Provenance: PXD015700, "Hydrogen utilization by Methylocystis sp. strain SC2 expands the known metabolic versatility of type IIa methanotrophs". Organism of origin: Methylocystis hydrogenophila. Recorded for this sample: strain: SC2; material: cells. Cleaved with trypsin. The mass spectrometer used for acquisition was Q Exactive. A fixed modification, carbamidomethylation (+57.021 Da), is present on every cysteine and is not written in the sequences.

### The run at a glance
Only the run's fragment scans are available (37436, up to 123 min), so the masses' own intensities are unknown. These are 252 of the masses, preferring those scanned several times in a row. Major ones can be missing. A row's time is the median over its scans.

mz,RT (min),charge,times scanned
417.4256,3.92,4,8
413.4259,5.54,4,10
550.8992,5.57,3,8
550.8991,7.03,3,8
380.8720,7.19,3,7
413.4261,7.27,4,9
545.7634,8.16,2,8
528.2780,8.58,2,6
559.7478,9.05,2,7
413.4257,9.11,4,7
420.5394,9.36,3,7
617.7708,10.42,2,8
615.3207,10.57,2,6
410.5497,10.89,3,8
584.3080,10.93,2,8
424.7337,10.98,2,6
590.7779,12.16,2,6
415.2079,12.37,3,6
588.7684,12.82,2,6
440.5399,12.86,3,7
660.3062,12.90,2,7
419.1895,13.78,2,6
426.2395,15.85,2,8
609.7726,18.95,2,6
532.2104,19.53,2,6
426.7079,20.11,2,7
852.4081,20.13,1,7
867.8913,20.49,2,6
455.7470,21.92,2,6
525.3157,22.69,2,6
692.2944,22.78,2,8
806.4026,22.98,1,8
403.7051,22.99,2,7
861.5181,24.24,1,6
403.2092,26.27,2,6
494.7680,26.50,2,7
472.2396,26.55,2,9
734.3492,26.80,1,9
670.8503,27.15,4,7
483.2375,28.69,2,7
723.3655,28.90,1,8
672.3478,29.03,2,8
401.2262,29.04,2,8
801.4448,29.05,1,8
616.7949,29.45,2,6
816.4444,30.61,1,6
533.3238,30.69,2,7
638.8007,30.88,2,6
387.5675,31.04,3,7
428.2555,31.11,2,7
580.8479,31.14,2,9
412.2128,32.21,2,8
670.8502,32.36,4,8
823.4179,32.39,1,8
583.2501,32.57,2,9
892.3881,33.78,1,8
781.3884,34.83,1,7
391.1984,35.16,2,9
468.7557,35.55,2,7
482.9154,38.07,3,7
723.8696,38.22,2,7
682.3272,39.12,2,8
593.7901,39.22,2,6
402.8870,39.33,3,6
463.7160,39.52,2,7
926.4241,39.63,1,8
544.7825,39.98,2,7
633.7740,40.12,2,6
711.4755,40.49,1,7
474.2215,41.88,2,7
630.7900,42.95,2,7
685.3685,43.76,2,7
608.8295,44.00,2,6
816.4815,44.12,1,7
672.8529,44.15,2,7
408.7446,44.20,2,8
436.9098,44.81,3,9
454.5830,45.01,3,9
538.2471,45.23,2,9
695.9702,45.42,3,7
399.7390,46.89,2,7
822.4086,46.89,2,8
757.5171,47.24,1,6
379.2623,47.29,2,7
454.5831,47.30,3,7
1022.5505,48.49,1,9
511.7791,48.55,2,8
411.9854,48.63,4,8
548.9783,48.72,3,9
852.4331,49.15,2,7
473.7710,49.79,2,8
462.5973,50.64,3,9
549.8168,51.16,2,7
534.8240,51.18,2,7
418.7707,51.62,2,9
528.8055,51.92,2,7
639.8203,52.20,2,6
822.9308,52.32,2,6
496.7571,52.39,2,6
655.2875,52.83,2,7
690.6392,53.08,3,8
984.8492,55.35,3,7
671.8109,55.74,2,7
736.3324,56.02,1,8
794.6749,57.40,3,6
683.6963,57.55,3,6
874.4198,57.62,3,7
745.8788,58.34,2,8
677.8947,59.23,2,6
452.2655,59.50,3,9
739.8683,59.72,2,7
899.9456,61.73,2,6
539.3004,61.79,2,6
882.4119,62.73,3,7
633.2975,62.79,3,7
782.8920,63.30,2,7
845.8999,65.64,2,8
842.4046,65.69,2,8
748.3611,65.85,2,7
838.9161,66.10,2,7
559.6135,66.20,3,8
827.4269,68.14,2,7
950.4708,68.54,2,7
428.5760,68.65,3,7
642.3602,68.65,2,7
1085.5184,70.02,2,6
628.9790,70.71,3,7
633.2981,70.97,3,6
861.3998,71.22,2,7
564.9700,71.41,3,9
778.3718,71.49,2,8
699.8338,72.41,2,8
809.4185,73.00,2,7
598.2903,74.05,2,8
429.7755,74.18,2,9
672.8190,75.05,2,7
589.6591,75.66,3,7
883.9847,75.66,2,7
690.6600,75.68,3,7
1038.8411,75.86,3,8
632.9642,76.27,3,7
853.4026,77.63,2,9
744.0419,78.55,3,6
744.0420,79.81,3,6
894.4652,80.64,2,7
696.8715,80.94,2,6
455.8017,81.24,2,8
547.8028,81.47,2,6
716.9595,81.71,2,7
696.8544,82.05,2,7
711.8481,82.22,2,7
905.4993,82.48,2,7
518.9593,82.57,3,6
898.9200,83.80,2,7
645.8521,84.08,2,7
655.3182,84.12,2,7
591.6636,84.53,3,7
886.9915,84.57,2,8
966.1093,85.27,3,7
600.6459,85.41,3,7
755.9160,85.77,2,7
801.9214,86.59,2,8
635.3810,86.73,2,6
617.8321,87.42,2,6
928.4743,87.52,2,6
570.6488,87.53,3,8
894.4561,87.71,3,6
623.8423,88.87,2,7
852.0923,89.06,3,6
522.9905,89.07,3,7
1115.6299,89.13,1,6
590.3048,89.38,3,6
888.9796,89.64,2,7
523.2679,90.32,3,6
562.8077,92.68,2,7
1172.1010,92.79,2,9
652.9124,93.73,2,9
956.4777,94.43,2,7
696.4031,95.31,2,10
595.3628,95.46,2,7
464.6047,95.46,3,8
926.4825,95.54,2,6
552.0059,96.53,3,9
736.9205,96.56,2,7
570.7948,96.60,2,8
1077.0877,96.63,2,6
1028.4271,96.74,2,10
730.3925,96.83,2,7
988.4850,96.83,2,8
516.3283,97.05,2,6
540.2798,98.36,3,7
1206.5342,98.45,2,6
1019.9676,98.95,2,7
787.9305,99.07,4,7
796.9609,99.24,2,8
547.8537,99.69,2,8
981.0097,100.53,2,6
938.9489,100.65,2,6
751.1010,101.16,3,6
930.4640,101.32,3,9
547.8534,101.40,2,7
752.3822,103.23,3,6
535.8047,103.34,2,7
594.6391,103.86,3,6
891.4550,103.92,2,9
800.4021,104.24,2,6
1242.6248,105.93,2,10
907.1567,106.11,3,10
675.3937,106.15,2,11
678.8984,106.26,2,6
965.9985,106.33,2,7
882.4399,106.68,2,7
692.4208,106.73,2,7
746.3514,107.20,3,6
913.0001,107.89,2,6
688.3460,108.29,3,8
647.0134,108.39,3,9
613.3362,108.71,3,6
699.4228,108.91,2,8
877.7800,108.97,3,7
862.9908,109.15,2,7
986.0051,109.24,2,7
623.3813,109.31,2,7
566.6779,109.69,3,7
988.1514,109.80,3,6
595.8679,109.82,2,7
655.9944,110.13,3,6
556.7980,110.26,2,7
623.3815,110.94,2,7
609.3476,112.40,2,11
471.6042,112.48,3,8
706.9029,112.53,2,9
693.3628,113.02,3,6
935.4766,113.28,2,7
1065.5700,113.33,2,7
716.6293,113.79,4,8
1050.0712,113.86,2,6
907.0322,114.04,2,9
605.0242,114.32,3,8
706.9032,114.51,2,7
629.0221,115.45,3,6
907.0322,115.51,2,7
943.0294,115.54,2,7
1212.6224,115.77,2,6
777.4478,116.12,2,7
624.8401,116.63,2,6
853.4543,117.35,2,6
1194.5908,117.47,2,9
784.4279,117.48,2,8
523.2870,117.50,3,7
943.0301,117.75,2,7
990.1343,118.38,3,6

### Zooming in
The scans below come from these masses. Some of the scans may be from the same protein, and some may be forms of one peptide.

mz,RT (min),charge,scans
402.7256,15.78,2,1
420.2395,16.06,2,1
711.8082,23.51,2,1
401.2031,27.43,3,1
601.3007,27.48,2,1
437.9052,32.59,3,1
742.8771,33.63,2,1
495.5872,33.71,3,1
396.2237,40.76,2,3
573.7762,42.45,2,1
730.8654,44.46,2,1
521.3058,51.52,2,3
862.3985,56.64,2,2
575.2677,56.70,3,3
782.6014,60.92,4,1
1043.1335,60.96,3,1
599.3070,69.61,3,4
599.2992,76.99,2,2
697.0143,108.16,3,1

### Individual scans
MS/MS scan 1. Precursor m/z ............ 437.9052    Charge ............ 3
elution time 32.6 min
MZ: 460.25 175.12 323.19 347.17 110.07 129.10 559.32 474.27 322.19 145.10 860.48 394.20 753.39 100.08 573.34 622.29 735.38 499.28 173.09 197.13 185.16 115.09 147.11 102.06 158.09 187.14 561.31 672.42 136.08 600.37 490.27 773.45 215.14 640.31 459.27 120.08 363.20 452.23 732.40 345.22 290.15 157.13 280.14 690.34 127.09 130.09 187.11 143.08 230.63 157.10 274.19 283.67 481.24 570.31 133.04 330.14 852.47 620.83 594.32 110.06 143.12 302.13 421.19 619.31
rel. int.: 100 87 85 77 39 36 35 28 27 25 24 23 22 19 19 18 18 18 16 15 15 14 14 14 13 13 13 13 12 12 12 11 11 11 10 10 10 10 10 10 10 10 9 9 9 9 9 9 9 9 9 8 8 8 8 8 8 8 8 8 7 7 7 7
Peak assignments: y1 +R = 175.12, y2 +D = 290.15, y3 +G = 347.17, y5 +IV = 559.32, y7 +TL = 773.45, y8 +S = 860.48, y9 2+ +H = 499.28, y11 2+ +AA = 570.31, y12 2+ +T = 620.83, b2 +AT = 173.09, b5 +AAH = 452.23, b7 +ST = 640.31, b8 +L = 753.39, y1-NH3 = 158.09, y3-NH3 = 330.14, y9-H2O 2+ = 490.27, y11-H2O 2+ = 561.31, b7-H2O = 622.29, b8-H2O = 735.38, b10-H2O 2+ = 474.27, a2 = 145.10, internal AA-CO = 115.09, internal VG-CO = 129.10, internal AA = 143.08, internal VG = 157.10, internal TL-CO = 187.14, internal TL-H2O = 197.13, internal TL = 215.14, internal AAH = 280.14, imm. H = 110.07
Rank 1: ATAAHSTLIVGDR, probability 0.85; else ATAAHSTLVIGDR, probability 0.10
Protein: Heparinase (EHO51_10015, A0A3G8M7G6, Methylocystis rosea)

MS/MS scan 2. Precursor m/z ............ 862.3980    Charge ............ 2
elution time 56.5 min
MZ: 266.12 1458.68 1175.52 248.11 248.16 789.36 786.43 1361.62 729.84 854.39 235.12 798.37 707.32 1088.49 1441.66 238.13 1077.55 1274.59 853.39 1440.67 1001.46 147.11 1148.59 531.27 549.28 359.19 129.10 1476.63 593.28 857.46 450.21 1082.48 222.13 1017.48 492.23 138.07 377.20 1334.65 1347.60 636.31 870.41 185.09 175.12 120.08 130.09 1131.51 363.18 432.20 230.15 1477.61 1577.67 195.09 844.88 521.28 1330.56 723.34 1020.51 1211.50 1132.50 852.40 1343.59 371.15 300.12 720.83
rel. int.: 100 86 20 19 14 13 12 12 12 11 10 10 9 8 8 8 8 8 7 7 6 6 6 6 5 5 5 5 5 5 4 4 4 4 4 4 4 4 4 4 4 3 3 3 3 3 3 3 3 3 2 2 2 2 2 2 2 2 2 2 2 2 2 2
Peak assignments: y1 +K = 147.11, y2 +T = 248.16, y3 +E = 377.20, y4 +D = 492.23, y5 +T = 593.28, y6 +N = 707.32, y7 +F = 854.39, y8 +F = 1001.46, y9 +S = 1088.49, y10 +S = 1175.52, y11 +V = 1274.59, y12 +S = 1361.62, y13 +P = 1458.68, y13 2+ = 729.84, y14 2+ +H = 798.37, b3 +AGH = 266.12, b4 +P = 363.18, b5 +S = 450.21, b6 +V = 549.28, b7 +S = 636.31, b8 +S = 723.34, b9 +F = 870.41, b10 +F = 1017.48, b11 +N = 1131.51, b13 +TD = 1347.60, b14 +E = 1476.63, b15 +T = 1577.67, y1-H2O = 129.10, y1-NH3 = 130.09, y2-H2O = 230.15, y3-H2O = 359.19, y13-H2O = 1440.67, y13-NH3 = 1441.66, y13-H2O 2+ = 720.83, y14-H2O 2+ = 789.36, b3-H2O = 248.11, b5-H2O = 432.20, b6-H2O = 531.27, b9-H2O = 852.40, b13-NH3 = 1330.56, a3 = 238.13, prec-H2O 2+ = 853.39, internal PS = 185.09, internal GH = 195.09, internal HP = 235.12, imm. F = 120.08
Rank 1: AGHPSVSSFFNTDETK, probability 0.99
Protein: DUF4331 domain-containing protein (F7D13_12900, A0ABX6ELP8, Methylocystis rosea)

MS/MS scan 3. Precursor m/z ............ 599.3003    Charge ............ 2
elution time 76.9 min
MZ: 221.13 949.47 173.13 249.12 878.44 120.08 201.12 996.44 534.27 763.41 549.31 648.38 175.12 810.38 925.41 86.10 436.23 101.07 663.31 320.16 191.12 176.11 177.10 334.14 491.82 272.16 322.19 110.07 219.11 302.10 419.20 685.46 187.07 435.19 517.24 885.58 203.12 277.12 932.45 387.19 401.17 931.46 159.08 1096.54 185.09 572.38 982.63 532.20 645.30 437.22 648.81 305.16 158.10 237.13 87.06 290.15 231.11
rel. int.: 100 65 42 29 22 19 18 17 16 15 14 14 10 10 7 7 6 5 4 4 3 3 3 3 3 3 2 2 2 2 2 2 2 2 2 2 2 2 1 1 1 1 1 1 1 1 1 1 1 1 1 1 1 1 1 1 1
Peak assignments: y1 +R = 175.12, y2 +F = 322.19, y3 +N = 436.23, y4 +I = 549.31, y5 +V = 648.38, y6 +D = 763.41, y7 +D = 878.44, y8 +A = 949.47, y9 +F = 1096.54, b2 +TF = 249.12, b3 +A = 320.16, b4 +D = 435.19, y2-NH3 = 305.16, y3-NH3 = 419.20, y8-H2O = 931.46, y8-NH3 = 932.45, b2-H2O = 231.11, b5-H2O = 532.20, a2 = 221.13, internal AD-CO = 159.08, internal AD = 187.07, internal FA-CO = 191.12, internal FA = 219.11, internal ADD = 302.10, internal FAD = 334.14, imm. L/I = 86.10, imm. N = 87.06, imm. F = 120.08
Rank 1: TFADDVINFR, probability 0.99
Protein: DUF4331 domain-containing protein (F7D13_12900, A0ABX6ELP8, Methylocystis rosea)
Likely co-fragmented peptide: TDPSIIGGIVVK (2+, m/z 599.86): b4 = 401.17, y6 = 572.38, y7 = 685.46, y9 = 885.58, y10 = 982.63

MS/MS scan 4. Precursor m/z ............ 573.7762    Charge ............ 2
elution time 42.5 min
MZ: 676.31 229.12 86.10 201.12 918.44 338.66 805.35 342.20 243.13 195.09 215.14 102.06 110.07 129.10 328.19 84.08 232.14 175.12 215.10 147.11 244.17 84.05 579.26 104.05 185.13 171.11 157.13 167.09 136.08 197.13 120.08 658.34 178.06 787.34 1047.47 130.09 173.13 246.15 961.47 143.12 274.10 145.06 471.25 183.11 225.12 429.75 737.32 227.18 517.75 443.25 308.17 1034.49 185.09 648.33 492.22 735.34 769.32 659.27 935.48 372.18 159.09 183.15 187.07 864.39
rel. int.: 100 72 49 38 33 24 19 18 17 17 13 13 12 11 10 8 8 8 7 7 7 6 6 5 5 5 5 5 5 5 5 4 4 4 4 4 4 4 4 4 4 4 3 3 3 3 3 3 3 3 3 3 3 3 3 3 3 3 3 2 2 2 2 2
Peak assignments: y1 +R = 175.12, y2 +G = 232.14, y4 +ME = 492.22, y5 +S = 579.26, y6 +P = 676.31, y6 2+ = 338.66, y7 +E = 805.35, y8 +L = 918.44, y9 +E = 1047.47, b2 +VE = 229.12, b3 +L = 342.20, b4 +E = 471.25, y7-H2O = 787.34, a2 = 201.12, a4 = 443.25, internal PS = 185.09, internal EG = 187.07, internal EL-CO = 215.14, internal EL-H2O = 225.12, internal EL = 243.13, internal ELE = 372.18, imm. E-H2O = 84.05, imm. L/I = 86.10, imm. E = 102.06, imm. M = 104.05
Rank 1: VELEPSMEGR, probability 0.99
Protein: Translation initiation factor IF-3 (infC, A0A3G8M4L9, Methylocystis rosea)

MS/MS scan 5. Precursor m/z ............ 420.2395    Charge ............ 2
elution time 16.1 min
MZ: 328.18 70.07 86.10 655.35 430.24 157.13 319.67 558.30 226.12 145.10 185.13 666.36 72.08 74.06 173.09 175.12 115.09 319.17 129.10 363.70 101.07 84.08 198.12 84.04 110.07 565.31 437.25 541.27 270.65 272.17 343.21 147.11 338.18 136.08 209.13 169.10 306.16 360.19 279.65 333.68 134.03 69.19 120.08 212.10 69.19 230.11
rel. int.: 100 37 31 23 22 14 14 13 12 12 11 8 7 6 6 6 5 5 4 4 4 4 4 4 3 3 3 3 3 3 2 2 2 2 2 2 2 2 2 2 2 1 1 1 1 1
Peak assignments: y1 +R = 175.12, y2 +P = 272.17, y3 +A = 343.21, y4 +S = 430.24, y5 +Q = 558.30, y5 2+ = 279.65, y6 +P = 655.35, y6 2+ = 328.18, y7 2+ +A = 363.70, b2 +IA = 185.13, y5-NH3 = 541.27, y5-H2O 2+ = 270.65, y6-H2O 2+ = 319.17, y6-NH3 2+ = 319.67, a2 = 157.13, internal AP = 169.10, internal PQ-CO = 198.12, internal PQ = 226.12, imm. P = 70.07, imm. Q-NH3 = 84.04, imm. L/I = 86.10, imm. Q = 101.07
Rank 1: IAPQSAPR, probability 0.99
Protein: Heparinase (EHO51_10015, A0A3G8M7G6, Methylocystis rosea)

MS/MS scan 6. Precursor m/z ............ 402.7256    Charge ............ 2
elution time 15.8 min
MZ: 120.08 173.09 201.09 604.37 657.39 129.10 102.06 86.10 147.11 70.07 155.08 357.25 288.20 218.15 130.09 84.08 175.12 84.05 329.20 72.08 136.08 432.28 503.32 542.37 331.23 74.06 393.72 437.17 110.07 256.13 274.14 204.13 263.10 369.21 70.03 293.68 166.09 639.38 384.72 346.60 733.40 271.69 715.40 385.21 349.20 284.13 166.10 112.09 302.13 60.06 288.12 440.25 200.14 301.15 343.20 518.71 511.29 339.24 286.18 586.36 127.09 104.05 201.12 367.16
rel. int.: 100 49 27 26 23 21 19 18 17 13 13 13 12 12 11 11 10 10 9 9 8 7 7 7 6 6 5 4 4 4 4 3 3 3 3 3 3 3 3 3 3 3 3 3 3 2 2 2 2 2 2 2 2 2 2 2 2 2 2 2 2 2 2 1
Peak assignments: y1 +K = 147.11, y2 +A = 218.15, y3 +L = 331.23, y4 +T = 432.28, y5 +A = 503.32, y6 +T = 604.37, y7 +E = 733.40, b2 +AE = 201.09, b3 +T = 302.13, y1-H2O = 129.10, y1-NH3 = 130.09, y2-H2O = 200.14, y2-NH3 = 201.12, y6-H2O = 586.36, y6-H2O 2+ = 293.68, y7-H2O = 715.40, b3-H2O = 284.13, a2 = 173.09, a3 = 274.14, prec-H2O 2+ = 393.72, internal ATL = 286.18, imm. T = 74.06, imm. E-H2O = 84.05, imm. K-NH3 = 84.08, imm. L/I = 86.10, imm. E = 102.06
Rank 1: AETATLAK, probability 0.99
Protein: Translation initiation factor IF-3 (infC, A0A3G8M4L9, Methylocystis rosea)

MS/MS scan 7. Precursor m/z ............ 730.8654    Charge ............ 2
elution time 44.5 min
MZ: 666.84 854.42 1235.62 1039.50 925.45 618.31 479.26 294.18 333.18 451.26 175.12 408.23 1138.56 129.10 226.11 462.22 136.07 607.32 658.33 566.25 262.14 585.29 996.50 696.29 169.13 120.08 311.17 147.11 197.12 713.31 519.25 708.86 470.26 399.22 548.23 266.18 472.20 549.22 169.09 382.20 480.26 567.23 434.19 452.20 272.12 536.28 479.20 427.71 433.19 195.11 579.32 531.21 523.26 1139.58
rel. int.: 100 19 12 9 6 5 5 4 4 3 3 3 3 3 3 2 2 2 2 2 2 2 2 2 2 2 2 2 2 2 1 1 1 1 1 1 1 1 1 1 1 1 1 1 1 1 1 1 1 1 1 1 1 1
Peak assignments: y4 = 523.26, y7 +PYA = 854.42, y7 2+ = 427.71, y8 +A = 925.45, y9 +N = 1039.50, y10 +V = 1138.56, y11 +P = 1235.62, y11 2+ = 618.31, y12 2+ +P = 666.84, b3 +GAP = 226.11, b6 +PVN = 536.28, b7 +A = 607.32, y12-NH3 2+ = 658.33, b6-NH3 = 519.25, a7 = 579.32, internal PPV = 294.18, internal PPVN = 408.23, internal PPVNA = 479.26
Rank 1: GAPPVNAPYAGYQR, probability 0.99
Protein: Heparinase (EHO51_10015, A0A3G8M7G6, Methylocystis rosea)

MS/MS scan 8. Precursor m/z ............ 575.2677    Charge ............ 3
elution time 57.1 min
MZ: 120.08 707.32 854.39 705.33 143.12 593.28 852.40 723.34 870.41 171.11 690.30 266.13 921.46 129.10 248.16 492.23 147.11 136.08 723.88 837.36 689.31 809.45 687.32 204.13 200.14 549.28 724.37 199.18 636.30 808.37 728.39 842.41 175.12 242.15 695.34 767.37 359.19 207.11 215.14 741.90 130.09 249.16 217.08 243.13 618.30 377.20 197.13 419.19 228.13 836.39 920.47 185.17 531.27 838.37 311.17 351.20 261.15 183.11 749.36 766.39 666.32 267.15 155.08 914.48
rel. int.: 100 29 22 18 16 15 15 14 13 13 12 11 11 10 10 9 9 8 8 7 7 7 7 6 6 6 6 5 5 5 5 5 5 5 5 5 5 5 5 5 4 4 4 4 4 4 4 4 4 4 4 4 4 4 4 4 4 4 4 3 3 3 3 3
Same neutral mass as scan 2, in a different charge state. Recurring here: scan 2's b9, y1, y2, y3, y4, y5, y6 and y7.
Peak assignments: y1 +K = 147.11, y2 +T = 248.16, y3 +E = 377.20, y4 +D = 492.23, y5 +T = 593.28, y6 +N = 707.32, y7 +F = 854.39, b3 +AGH = 266.13, b6 +PSV = 549.28, b8 +SS = 723.34, b9 +F = 870.41, y1-H2O = 129.10, y1-NH3 = 130.09, y3-H2O = 359.19, y6-H2O = 689.31, y6-NH3 = 690.30, y7-H2O = 836.39, y7-NH3 = 837.36, y7-NH3 2+ = 419.19, b6-H2O = 531.27, b7-H2O = 618.30, b8-H2O = 705.33, b9-H2O = 852.40, internal TD = 217.08, imm. F = 120.08
Rank 1: AGHPSVSSFFNTDETK, probability 0.99
Protein: DUF4331 domain-containing protein (F7D13_12900, A0ABX6ELP8, Methylocystis rosea)

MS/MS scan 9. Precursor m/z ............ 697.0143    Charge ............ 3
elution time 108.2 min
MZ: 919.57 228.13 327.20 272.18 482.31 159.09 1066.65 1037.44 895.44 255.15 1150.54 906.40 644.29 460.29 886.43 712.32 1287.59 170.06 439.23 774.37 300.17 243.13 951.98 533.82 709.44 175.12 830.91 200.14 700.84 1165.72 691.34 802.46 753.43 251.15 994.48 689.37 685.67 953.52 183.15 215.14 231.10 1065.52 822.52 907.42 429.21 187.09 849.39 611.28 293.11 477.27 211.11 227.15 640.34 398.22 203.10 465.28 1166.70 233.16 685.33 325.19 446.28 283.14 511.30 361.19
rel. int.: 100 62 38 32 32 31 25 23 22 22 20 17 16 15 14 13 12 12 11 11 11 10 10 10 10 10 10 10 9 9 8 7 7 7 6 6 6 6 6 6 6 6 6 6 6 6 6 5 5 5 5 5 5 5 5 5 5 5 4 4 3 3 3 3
Peak assignments: y1 +R = 175.12, y3 +YT = 439.23, y5 +GD = 611.28, y6 +T = 712.32, y7 +H = 849.39, y8 +G = 906.40, y9 +M = 1037.44, y10 +L = 1150.54, y11 +H = 1287.59, y11 2+ = 644.29, y12 2+ +I = 700.84, y13 2+ +F = 774.37, y14 2+ +L = 830.91, y15 2+ +E = 895.44, y16 2+ +L = 951.98, b2 +WL = 300.17, b3 +E = 429.21, b5 +LF = 689.37, b6 +I = 802.46, y15-H2O 2+ = 886.43, a2 = 272.18, prec-NH3 3+ = 691.34, internal FIH = 398.22, internal LFIH = 511.30, imm. W = 159.09
Rank 1: WLELFIHLMGHTGDYTR, probability 0.99
Protein: DUF4331 domain-containing protein (F7D13_12900, A0ABX6ELP8, Methylocystis rosea)
Likely co-fragmented peptide: LNVFPINIPPLR (2+, m/z 696.92): b2 = 228.13, b3 = 327.20, y4 = 482.31, y7 = 822.52, y8 = 919.57, y9 = 1066.65

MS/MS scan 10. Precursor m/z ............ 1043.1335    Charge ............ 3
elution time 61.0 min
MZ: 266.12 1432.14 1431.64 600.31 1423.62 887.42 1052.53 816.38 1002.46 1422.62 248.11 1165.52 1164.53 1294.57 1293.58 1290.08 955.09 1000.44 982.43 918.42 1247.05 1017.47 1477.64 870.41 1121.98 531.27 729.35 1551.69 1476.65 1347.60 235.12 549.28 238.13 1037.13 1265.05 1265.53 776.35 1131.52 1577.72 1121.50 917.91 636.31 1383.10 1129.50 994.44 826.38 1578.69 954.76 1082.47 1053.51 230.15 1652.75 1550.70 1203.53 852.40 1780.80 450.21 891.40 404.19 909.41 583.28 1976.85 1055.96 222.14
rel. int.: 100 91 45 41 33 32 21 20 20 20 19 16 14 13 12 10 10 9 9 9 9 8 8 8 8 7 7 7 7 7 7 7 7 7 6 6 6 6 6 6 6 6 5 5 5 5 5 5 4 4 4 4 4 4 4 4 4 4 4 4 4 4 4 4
Relative to scan 2, this peptide measures about 1403.60 Da heavier. Recurring here: that scan's b5, b6, b7, b9, b10, b11, b13 and b14. Shifted by that mass, divided by the ion's charge: that scan's y1 to 1550.70 (y13 here), y3 to 1780.80 (y15 here), y13 2+ to 1431.64 (y25 2+ here).
Peak assignments: y3 +NDR = 404.19, y5 +PV = 600.31, y6 +E = 729.35, y7 +S = 816.38, y8 +A = 887.42, y10 +YN = 1164.53, y11 +E = 1293.58, y12 +E = 1422.62, y13 +K = 1550.70, y14 2+ +T = 826.38, y15 +E = 1780.80, y18 2+ +NTD = 1055.96, y19 2+ +F = 1129.50, y22 2+ +SSF = 1290.08, y24 2+ +SV = 1383.10, y25 2+ +P = 1431.64, y25 3+ = 954.76, y26 3+ +H = 1000.44, b3 +AGH = 266.12, b5 +PS = 450.21, b6 +V = 549.28, b7 +S = 636.31, b9 +SF = 870.41, b10 +F = 1017.47, b11 +N = 1131.52, b13 +TD = 1347.60, b14 +E = 1476.65, b17 2+ +TKE = 917.91, b18 2+ +E = 982.43, y5-NH3 = 583.28, b3-H2O = 248.11, b6-H2O = 531.27, b9-H2O = 852.40, b17-NH3 2+ = 909.41, a3 = 238.13, prec-H2O 3+ = 1037.13, internal TK = 230.15, internal HP = 235.12, b17 2+ isotope = 918.42, y25 3+ isotope = 955.09, y12 isotope = 1423.62, y25 2+ isotope = 1432.14, b14 isotope = 1477.64, y13 isotope = 1551.69
Rank 1: AGHPSVSSFFNTDETKEEYNASEPVNDR, probability 0.99
Protein: DUF4331 domain-containing protein (F7D13_12900, A0ABX6ELP8, Methylocystis rosea)

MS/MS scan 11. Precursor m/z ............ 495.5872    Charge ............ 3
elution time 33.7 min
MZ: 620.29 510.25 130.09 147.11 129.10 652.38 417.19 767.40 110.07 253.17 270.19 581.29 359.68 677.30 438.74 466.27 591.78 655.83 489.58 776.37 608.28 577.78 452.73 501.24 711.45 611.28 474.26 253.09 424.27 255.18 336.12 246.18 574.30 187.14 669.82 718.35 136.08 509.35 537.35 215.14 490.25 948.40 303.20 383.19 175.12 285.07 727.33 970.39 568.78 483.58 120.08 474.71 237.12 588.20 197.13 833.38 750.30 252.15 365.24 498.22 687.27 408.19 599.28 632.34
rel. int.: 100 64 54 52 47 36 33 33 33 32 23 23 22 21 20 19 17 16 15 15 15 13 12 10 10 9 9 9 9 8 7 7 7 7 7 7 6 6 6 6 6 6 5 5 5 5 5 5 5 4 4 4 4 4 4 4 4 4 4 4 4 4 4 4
Peak assignments: y1 +K = 147.11, y2 +V = 246.18, y3 +G = 303.20, y4 +Y = 466.27, y5 +D = 581.29, y6 +H = 718.35, y6 2+ = 359.68, y7 +D = 833.38, y7 2+ = 417.19, y8 +D = 948.40, y8 2+ = 474.71, y11 2+ +PGI = 608.28, b2 +LR = 270.19, b4 +PG = 424.27, b5 +I = 537.35, b6 +D = 652.38, b7 +D = 767.40, b8 2+ +H = 452.73, b9 2+ +D = 510.25, b10 2+ +Y = 591.78, b11 2+ +G = 620.29, b12 2+ +V = 669.82, y1-H2O = 129.10, y1-NH3 = 130.09, y7-H2O 2+ = 408.19, y11-H2O 2+ = 599.28, b2-NH3 = 253.17, b3-H2O 2+ = 175.12, b9-H2O 2+ = 501.24, b11-H2O 2+ = 611.28, a5 = 509.35, prec-H2O 3+ = 489.58, internal DH = 253.09, internal DYG = 336.12, internal PGID = 383.19, internal PGIDD = 498.22, imm. H = 110.07, imm. Y = 136.08
Rank 1: LRPGIDDHDYGVK, probability 0.99
Protein: Translation initiation factor IF-3 (infC, A0A3G8M4L9, Methylocystis rosea)

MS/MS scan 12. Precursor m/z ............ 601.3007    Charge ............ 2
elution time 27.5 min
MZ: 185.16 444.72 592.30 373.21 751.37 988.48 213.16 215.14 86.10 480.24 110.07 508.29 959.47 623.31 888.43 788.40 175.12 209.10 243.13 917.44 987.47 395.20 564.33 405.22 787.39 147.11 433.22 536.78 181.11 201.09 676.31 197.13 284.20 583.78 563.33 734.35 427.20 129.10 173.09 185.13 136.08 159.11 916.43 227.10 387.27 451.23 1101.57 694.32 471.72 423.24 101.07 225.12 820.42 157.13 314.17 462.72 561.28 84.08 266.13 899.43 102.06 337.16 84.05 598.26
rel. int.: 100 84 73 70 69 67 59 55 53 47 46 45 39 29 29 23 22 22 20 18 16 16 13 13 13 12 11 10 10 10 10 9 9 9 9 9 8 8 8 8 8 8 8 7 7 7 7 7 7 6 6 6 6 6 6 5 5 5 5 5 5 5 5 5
Peak assignments: y1 +R = 175.12, y3 +GY = 395.20, y4 +I = 508.29, y5 +D = 623.31, y6 +Q = 751.37, y7 +H = 888.43, y7 2+ = 444.72, y8 +A = 959.47, y8 2+ = 480.24, y9 2+ +I = 536.78, b2 +EI = 243.13, b3 +A = 314.17, b4 +H = 451.23, b6 +QD = 694.32, y6-NH3 = 734.35, y8-NH3 2+ = 471.72, b2-H2O = 225.12, b4-H2O = 433.22, b5-H2O = 561.28, b6-H2O = 676.31, a1 = 102.06, a2 = 215.14, a4 = 423.24, prec-H2O 2+ = 592.30, internal IA-CO = 157.13, internal AH-CO = 181.11, internal IA = 185.13, internal AH = 209.10, internal HQ = 266.13, internal AHQ = 337.16, imm. E-H2O = 84.05, imm. L/I = 86.10, imm. Q = 101.07, imm. H = 110.07, imm. Y = 136.08
Rank 1: EIAHQDIGYR, probability 0.99
Protein: Translation initiation factor IF-3 (infC, A0A3G8M4L9, Methylocystis rosea)

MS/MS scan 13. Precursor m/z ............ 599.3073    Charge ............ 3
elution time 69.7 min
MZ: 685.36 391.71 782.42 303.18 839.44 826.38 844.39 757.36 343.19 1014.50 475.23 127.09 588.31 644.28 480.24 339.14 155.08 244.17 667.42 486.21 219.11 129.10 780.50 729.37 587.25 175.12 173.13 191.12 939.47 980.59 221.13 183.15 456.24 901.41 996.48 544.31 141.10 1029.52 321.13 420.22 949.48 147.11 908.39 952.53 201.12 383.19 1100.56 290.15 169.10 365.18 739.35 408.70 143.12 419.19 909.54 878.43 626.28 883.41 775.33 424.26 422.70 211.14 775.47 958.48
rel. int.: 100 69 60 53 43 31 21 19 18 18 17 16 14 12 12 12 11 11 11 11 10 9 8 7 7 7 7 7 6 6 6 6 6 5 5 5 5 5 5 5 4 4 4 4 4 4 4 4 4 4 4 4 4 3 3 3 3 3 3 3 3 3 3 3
Peak assignments: y1 +R = 175.12, y2 +Q = 303.18, y4 +GD = 475.23, y5 +L = 588.31, y6 +P = 685.36, y6 2+ = 343.19, y7 +P = 782.42, y7 2+ = 391.71, y8 +G = 839.44, y8 2+ = 420.22, y9 +L = 952.53, b3 +SNH = 339.14, b4 +F = 486.21, b5 +T = 587.25, b6 +G = 644.28, b7 +L = 757.36, b8 +S = 844.39, b8 2+ = 422.70, b10 +LG = 1014.50, b3-H2O = 321.13, b7-H2O = 739.35, b8-H2O = 826.38, b9-H2O = 939.47, b10-H2O = 996.48, a7 = 729.37, internal GP-CO = 127.09, internal GP = 155.08, internal LS-CO = 173.13, internal PL-CO = 183.15, internal LS = 201.12, internal PL = 211.14, internal PLGD = 383.19, internal PPLGD = 480.24
Rank 1: SNHFTGLSLGPPLGDQR, probability 0.99
Protein: DUF4331 domain-containing protein (F7D13_12900, A0ABX6ELP8, Methylocystis rosea)

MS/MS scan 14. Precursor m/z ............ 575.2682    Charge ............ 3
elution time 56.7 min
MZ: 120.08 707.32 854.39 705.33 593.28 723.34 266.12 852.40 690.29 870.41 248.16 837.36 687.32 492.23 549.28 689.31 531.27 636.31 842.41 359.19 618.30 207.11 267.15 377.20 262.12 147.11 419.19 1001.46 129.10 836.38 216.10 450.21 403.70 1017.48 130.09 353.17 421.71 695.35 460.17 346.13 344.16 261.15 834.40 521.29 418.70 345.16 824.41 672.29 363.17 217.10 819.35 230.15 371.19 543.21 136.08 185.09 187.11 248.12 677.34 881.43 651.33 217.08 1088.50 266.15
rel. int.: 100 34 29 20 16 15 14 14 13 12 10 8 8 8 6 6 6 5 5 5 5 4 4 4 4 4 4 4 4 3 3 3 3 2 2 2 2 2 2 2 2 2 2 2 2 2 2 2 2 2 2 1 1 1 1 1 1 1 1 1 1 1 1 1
Same neutral mass as scan 2, in a different charge state and at about the same time. The peaks in common include that scan's y2, y3, y4, y5, y6, y7, y8 and y9.
Peak assignments: y1 +K = 147.11, y2 +T = 248.16, y3 +E = 377.20, y4 +D = 492.23, y5 +T = 593.28, y6 +N = 707.32, y7 +F = 854.39, y8 +F = 1001.46, y9 +S = 1088.50, b3 +AGH = 266.12, b4 +P = 363.17, b5 +S = 450.21, b6 +V = 549.28, b7 +S = 636.31, b8 +S = 723.34, b9 +F = 870.41, b10 +F = 1017.48, y1-H2O = 129.10, y1-NH3 = 130.09, y2-H2O = 230.15, y3-H2O = 359.19, y6-H2O = 689.31, y6-NH3 = 690.29, y7-H2O = 836.38, y7-NH3 = 837.36, y7-H2O 2+ = 418.70, y7-NH3 2+ = 419.19, b3-H2O = 248.12, b6-H2O = 531.27, b7-H2O = 618.30, b8-H2O = 705.33, b8-H2O 2+ = 353.17, b9-H2O = 852.40, a6 = 521.29, a8 = 695.35, a9 = 842.41, internal PS = 185.09, internal SV = 187.11, internal NT = 216.10, internal TD = 217.08, internal FN = 262.12, internal TDE = 346.13, internal PSVS = 371.19, internal NTDE = 460.17, imm. F = 120.08
Rank 1: AGHPSVSSFFNTDETK, probability 0.99
Protein: DUF4331 domain-containing protein (F7D13_12900, A0ABX6ELP8, Methylocystis rosea)

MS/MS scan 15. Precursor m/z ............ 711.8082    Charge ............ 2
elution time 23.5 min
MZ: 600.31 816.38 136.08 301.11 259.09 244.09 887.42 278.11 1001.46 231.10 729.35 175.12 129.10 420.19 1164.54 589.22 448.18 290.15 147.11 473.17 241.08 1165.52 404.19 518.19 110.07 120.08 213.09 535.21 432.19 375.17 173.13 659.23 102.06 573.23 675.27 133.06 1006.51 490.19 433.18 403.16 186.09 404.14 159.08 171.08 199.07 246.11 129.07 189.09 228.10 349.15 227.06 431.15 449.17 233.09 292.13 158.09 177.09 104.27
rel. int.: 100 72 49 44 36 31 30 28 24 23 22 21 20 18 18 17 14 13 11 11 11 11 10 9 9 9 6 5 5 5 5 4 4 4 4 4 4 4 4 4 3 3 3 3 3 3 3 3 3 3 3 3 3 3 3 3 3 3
Against scan 10, this peptide measures about 1704.78 Da lighter. Recurring here: that scan's y3, y5, y6, y7, y8 and y10.
Peak assignments: y1 +R = 175.12, y2 +D = 290.15, y3 +N = 404.19, y5 +PV = 600.31, y6 +E = 729.35, y7 +S = 816.38, y8 +A = 887.42, y9 +N = 1001.46, y10 +Y = 1164.54, b2 +EE = 259.09, y1-NH3 = 158.09, b2-H2O = 241.08, b3-H2O = 404.14, b4-H2O = 518.19, b5-H2O = 589.22, a1 = 102.06, a2 = 231.10, internal AS = 159.08, internal NA = 186.09, internal YN = 278.11, internal YNA = 349.15, imm. Y = 136.08
Rank 1: EEYNASEPVNDR, probability 0.99
Protein: DUF4331 domain-containing protein (F7D13_12900, A0ABX6ELP8, Methylocystis rosea)

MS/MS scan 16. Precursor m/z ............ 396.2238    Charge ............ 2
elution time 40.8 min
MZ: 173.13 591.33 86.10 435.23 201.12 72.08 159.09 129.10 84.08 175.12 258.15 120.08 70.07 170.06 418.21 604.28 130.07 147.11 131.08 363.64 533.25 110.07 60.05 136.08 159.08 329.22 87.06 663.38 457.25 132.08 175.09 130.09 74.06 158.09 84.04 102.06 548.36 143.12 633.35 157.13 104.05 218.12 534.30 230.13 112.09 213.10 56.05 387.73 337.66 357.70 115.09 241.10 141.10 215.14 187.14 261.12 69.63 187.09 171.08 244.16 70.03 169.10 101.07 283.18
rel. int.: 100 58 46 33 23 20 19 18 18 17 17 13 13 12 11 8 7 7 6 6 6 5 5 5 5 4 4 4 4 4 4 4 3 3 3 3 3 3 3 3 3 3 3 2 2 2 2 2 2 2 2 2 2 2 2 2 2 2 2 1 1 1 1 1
Peak assignments: y1 +R = 175.12, y3 +PY = 435.23, y4 +V = 534.30, y5 +G = 591.33, b2 +SL = 201.12, b3 +G = 258.15, y1-NH3 = 158.09, y3-NH3 = 418.21, a1 = 60.05, a2 = 173.13, internal PY = 261.12, imm. P = 70.07, imm. V = 72.08, imm. L/I = 86.10, imm. R-NH3 = 112.09, imm. Y = 136.08
Rank 1: SLGVPYR, probability 0.95
Protein: VWFA domain-containing protein (LMG27198_46160, A0A9W6GZ40, Methylocystis echinoides)

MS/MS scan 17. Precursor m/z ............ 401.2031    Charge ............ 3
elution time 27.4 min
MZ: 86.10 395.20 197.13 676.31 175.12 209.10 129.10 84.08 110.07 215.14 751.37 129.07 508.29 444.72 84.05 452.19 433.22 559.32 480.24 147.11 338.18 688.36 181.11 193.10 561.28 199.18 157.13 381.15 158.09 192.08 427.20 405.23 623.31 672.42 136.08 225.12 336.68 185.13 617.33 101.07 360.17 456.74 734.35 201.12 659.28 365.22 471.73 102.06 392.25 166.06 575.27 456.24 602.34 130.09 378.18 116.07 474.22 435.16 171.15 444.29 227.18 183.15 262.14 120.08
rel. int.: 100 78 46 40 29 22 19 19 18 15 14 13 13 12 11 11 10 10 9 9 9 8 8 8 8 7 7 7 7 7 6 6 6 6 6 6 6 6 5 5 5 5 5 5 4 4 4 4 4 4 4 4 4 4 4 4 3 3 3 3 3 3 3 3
Same neutral mass as scan 12, at another charge and at about the same time. Shared peaks include that scan's y1, y3, y4, y5, y6, y7 2+ and y8 2+.
Peak assignments: y1 +R = 175.12, y2 +Y = 338.18, y3 +G = 395.20, y4 +I = 508.29, y5 +D = 623.31, y6 +Q = 751.37, y7 2+ +H = 444.72, y8 2+ +A = 480.24, y1-NH3 = 158.09, y3-NH3 = 378.18, y6-NH3 = 734.35, y8-NH3 2+ = 471.73, b2-H2O = 225.12, b4-H2O = 433.22, b5-H2O = 561.28, b6-H2O = 676.31, a1 = 102.06, a2 = 215.14, internal IA-CO = 157.13, internal AH-CO = 181.11, internal IA = 185.13, internal AH = 209.10, internal HQD = 381.15, internal AHQD = 452.19, imm. E-H2O = 84.05, imm. L/I = 86.10, imm. Q = 101.07, imm. H = 110.07, imm. Y = 136.08
Rank 1: EIAHQDIGYR, probability 0.99
Protein: Translation initiation factor IF-3 (infC, A0A3G8M4L9, Methylocystis rosea)

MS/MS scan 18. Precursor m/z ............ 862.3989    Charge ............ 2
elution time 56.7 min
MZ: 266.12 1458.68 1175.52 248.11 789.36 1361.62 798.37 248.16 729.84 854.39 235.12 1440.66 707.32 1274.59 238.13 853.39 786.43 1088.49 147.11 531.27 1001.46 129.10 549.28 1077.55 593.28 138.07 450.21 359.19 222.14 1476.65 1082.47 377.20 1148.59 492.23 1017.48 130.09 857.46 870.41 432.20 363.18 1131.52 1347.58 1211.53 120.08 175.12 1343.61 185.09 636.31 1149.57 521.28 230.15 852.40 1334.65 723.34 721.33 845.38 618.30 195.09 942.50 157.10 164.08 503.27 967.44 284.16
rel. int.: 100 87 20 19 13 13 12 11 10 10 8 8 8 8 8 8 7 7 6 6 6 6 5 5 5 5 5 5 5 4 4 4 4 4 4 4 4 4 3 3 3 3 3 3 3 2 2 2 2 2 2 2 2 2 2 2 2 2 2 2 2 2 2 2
The same neutral mass as scan 14, in a different charge state and at about the same time. The peaks in common include scan 14's y2, y3, y4, y5, y6, y7, y8 and y9.
Peak assignments: y1 +K = 147.11, y2 +T = 248.16, y3 +E = 377.20, y4 +D = 492.23, y5 +T = 593.28, y6 +N = 707.32, y7 +F = 854.39, y8 +F = 1001.46, y9 +S = 1088.49, y10 +S = 1175.52, y11 +V = 1274.59, y12 +S = 1361.62, y13 +P = 1458.68, y13 2+ = 729.84, y14 2+ +H = 798.37, b3 +AGH = 266.12, b4 +P = 363.18, b5 +S = 450.21, b6 +V = 549.28, b7 +S = 636.31, b8 +S = 723.34, b9 +F = 870.41, b10 +F = 1017.48, b11 +N = 1131.52, b14 +TDE = 1476.65, y1-H2O = 129.10, y1-NH3 = 130.09, y2-H2O = 230.15, y3-H2O = 359.19, y12-H2O = 1343.61, y13-H2O = 1440.66, y13-NH3 2+ = 721.33, y14-H2O 2+ = 789.36, b3-H2O = 248.11, b5-H2O = 432.20, b6-H2O = 531.27, b7-H2O = 618.30, b9-H2O = 852.40, a3 = 238.13, a6 = 521.28, prec-H2O 2+ = 853.39, internal PS-CO = 157.10, internal PS = 185.09, internal GH = 195.09, internal HP = 235.12, internal PSV = 284.16, imm. F = 120.08
Rank 1: AGHPSVSSFFNTDETK, probability 0.99
Protein: DUF4331 domain-containing protein (F7D13_12900, A0ABX6ELP8, Methylocystis rosea)

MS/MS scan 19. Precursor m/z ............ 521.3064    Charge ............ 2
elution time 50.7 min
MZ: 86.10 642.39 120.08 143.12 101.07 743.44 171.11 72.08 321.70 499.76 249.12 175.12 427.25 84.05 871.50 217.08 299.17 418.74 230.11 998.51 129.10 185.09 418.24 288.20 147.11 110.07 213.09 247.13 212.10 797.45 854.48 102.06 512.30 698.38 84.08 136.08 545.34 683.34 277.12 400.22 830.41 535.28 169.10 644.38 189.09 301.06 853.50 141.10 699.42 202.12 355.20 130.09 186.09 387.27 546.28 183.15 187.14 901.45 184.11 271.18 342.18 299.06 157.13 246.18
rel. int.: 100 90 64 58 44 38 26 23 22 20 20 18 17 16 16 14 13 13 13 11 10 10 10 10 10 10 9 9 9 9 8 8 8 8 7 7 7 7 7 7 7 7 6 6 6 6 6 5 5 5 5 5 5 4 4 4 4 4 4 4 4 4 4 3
Peak assignments: y1 +R = 175.12, y2 +L = 288.20, y3 +V = 387.27, y5 +SA = 545.34, y6 +P = 642.39, y6 2+ = 321.70, y7 +T = 743.44, y8 +Q = 871.50, b2 +GL = 171.11, b3 +Q = 299.17, b4 +T = 400.22, y8-H2O = 853.50, y8-NH3 = 854.48, y8-H2O 2+ = 427.25, a2 = 143.12, a3 = 271.18, prec-H2O 2+ = 512.30, internal PS = 185.09, internal QT-CO = 202.12, internal QT-H2O = 212.10, internal QT = 230.11, internal PSAV = 355.20, imm. V = 72.08, imm. Q-NH3 = 84.05, imm. L/I = 86.10, imm. Q = 101.07
Rank 1: GLQTPSAVLR, probability 0.99
Protein: Heparinase (EHO51_10015, A0A3G8M7G6, Methylocystis rosea)

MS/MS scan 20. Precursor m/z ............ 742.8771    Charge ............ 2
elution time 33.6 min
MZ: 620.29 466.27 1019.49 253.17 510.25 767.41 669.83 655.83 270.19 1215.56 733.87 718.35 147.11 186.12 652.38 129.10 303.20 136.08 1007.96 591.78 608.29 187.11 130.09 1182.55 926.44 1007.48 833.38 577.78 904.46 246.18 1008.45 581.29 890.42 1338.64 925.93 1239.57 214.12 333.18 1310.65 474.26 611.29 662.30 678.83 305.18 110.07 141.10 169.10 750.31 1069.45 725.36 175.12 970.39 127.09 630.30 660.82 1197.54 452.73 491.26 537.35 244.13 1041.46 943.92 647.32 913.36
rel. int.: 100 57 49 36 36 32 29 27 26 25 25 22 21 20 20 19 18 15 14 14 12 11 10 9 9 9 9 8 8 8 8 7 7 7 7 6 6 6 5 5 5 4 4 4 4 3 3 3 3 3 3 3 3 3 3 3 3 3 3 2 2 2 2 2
Same neutral mass as scan 11, at another charge and at about the same time. Recurring here: scan 11's y1, y2, y3, y4, y5, y6, y7 and y11 2+.
Peak assignments: y1 +K = 147.11, y2 +V = 246.18, y3 +G = 303.20, y4 +Y = 466.27, y5 +D = 581.29, y6 +H = 718.35, y7 +D = 833.38, y11 = 1215.56, y11 2+ = 608.29, b2 +LR = 270.19, b5 +PGI = 537.35, b6 +D = 652.38, b7 +D = 767.41, b8 +H = 904.46, b8 2+ = 452.73, b9 +D = 1019.49, b9 2+ = 510.25, b10 +Y = 1182.55, b10 2+ = 591.78, b11 +G = 1239.57, b11 2+ = 620.29, b12 +V = 1338.64, b12 2+ = 669.83, y1-H2O = 129.10, y1-NH3 = 130.09, y11-H2O = 1197.54, b2-NH3 = 253.17, b11-H2O 2+ = 611.29, b12-H2O 2+ = 660.82, a12 = 1310.65, prec-H2O 2+ = 733.87, imm. H = 110.07, imm. Y = 136.08
Rank 1: LRPGIDDHDYGVK, probability 0.99
Protein: Translation initiation factor IF-3 (infC, A0A3G8M4L9, Methylocystis rosea)

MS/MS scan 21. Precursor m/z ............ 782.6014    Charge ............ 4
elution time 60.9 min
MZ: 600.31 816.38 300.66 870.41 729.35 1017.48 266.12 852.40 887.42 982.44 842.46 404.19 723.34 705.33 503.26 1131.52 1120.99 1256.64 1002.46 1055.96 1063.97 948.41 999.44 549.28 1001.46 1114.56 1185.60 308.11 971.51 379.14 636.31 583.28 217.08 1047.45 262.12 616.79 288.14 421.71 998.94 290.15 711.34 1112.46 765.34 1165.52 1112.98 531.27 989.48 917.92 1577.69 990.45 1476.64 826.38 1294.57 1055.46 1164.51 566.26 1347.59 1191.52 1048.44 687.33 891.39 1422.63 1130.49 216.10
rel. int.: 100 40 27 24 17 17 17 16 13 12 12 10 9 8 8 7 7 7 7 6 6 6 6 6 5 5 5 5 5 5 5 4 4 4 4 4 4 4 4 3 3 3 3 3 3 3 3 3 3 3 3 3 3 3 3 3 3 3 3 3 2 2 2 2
The same neutral mass as scan 10, in a different charge state and at about the same time. The peaks in common include scan 10's b18 2+, y3, y5, y6, y7, y8, y14 2+ and y18 2+.
Peak assignments: y2 +DR = 290.15, y3 +N = 404.19, y4 +V = 503.26, y5 +P = 600.31, y5 2+ = 300.66, y6 +E = 729.35, y7 +S = 816.38, y8 +A = 887.42, y9 +N = 1001.46, y14 2+ = 826.38, y16 2+ +DE = 948.41, y17 2+ +T = 998.94, y18 2+ +N = 1055.96, b3 +AGH = 266.12, b6 +PSV = 549.28, b7 +S = 636.31, b8 +S = 723.34, b9 +F = 870.41, b10 +F = 1017.48, b11 +N = 1131.52, b11 2+ = 566.26, b12 2+ +T = 616.79, b13 +D = 1347.59, b14 +E = 1476.64, b15 +T = 1577.69, b17 2+ +KE = 917.92, b18 2+ +E = 982.44, b19 2+ +Y = 1063.97, b20 2+ +N = 1120.99, y5-NH3 = 583.28, y6-H2O = 711.34, y18-NH3 2+ = 1047.45, b6-H2O = 531.27, b8-H2O = 705.33, b9-H2O = 852.40, b19-NH3 2+ = 1055.46, b22-NH3 2+ = 1191.52, a10 = 989.48, internal NT = 216.10, internal TD = 217.08, internal FN = 262.12, y17 2+ isotope = 999.44, y9 isotope = 1002.46
Rank 1: AGHPSVSSFFNTDETKEEYNASEPVNDR, probability 0.99
Protein: DUF4331 domain-containing protein (F7D13_12900, A0ABX6ELP8, Methylocystis rosea)

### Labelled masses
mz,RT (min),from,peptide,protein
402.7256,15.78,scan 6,AETATLAK,infC
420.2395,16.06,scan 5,IAPQSAPR,Heparinase (A0A3G8M7G6)
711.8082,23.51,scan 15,EEYNASEPVNDR,DUF4331 domain-containing protein (A0ABX6ELP8)
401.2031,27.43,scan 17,EIAHQDIGYR,infC
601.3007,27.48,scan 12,EIAHQDIGYR,infC
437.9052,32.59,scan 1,ATAAHSTLIVGDR,Heparinase (A0A3G8M7G6)
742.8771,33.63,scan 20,LRPGIDDHDYGVK,infC
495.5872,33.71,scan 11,LRPGIDDHDYGVK,infC
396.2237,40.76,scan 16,SLGVPYR,VWFA domain-containing protein (A0A9W6GZ40)
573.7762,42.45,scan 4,VELEPSMEGR,infC
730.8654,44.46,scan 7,GAPPVNAPYAGYQR,Heparinase (A0A3G8M7G6)
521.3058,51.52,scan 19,GLQTPSAVLR,Heparinase (A0A3G8M7G6)
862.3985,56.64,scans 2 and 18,AGHPSVSSFFNTDETK,DUF4331 domain-containing protein (A0ABX6ELP8)
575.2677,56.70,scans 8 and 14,AGHPSVSSFFNTDETK,DUF4331 domain-containing protein (A0ABX6ELP8)
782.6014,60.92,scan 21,AGHPSVSSFFNTDETKEEYNASEPVNDR,DUF4331 domain-containing protein (A0ABX6ELP8)
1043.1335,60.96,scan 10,AGHPSVSSFFNTDETKEEYNASEPVNDR,DUF4331 domain-containing protein (A0ABX6ELP8)
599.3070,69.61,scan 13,SNHFTGLSLGPPLGDQR,DUF4331 domain-containing protein (A0ABX6ELP8)
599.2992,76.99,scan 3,TFADDVINFR,DUF4331 domain-containing protein (A0ABX6ELP8)
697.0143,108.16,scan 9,WLELFIHLMGHTGDYTR,DUF4331 domain-containing protein (A0ABX6ELP8)

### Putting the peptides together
- Scans 1, 5, 7 and 19: 4 peptides of Heparinase (EHO51_10015, A0A3G8M7G6, Methylocystis rosea). These scans cover residues 258-267, 311-324, 384-396 and 401-408 of its 573 residues.
- Scans 2, 3, 8, 9, 10, 13, 14, 15, 18 and 21: 6 peptides of DUF4331 domain-containing protein (F7D13_12900, A0ABX6ELP8, Methylocystis rosea). These scans cover residues 2-18, 215-242, 245-261 and 293-302 of its 335 residues.
- Scans 4, 6, 11, 12, 17 and 20: 4 peptides of Translation initiation factor IF-3 (infC, A0A3G8M4L9, Methylocystis rosea). These scans cover residues 97-109, 133-142 and 149-166 of its 175 residues.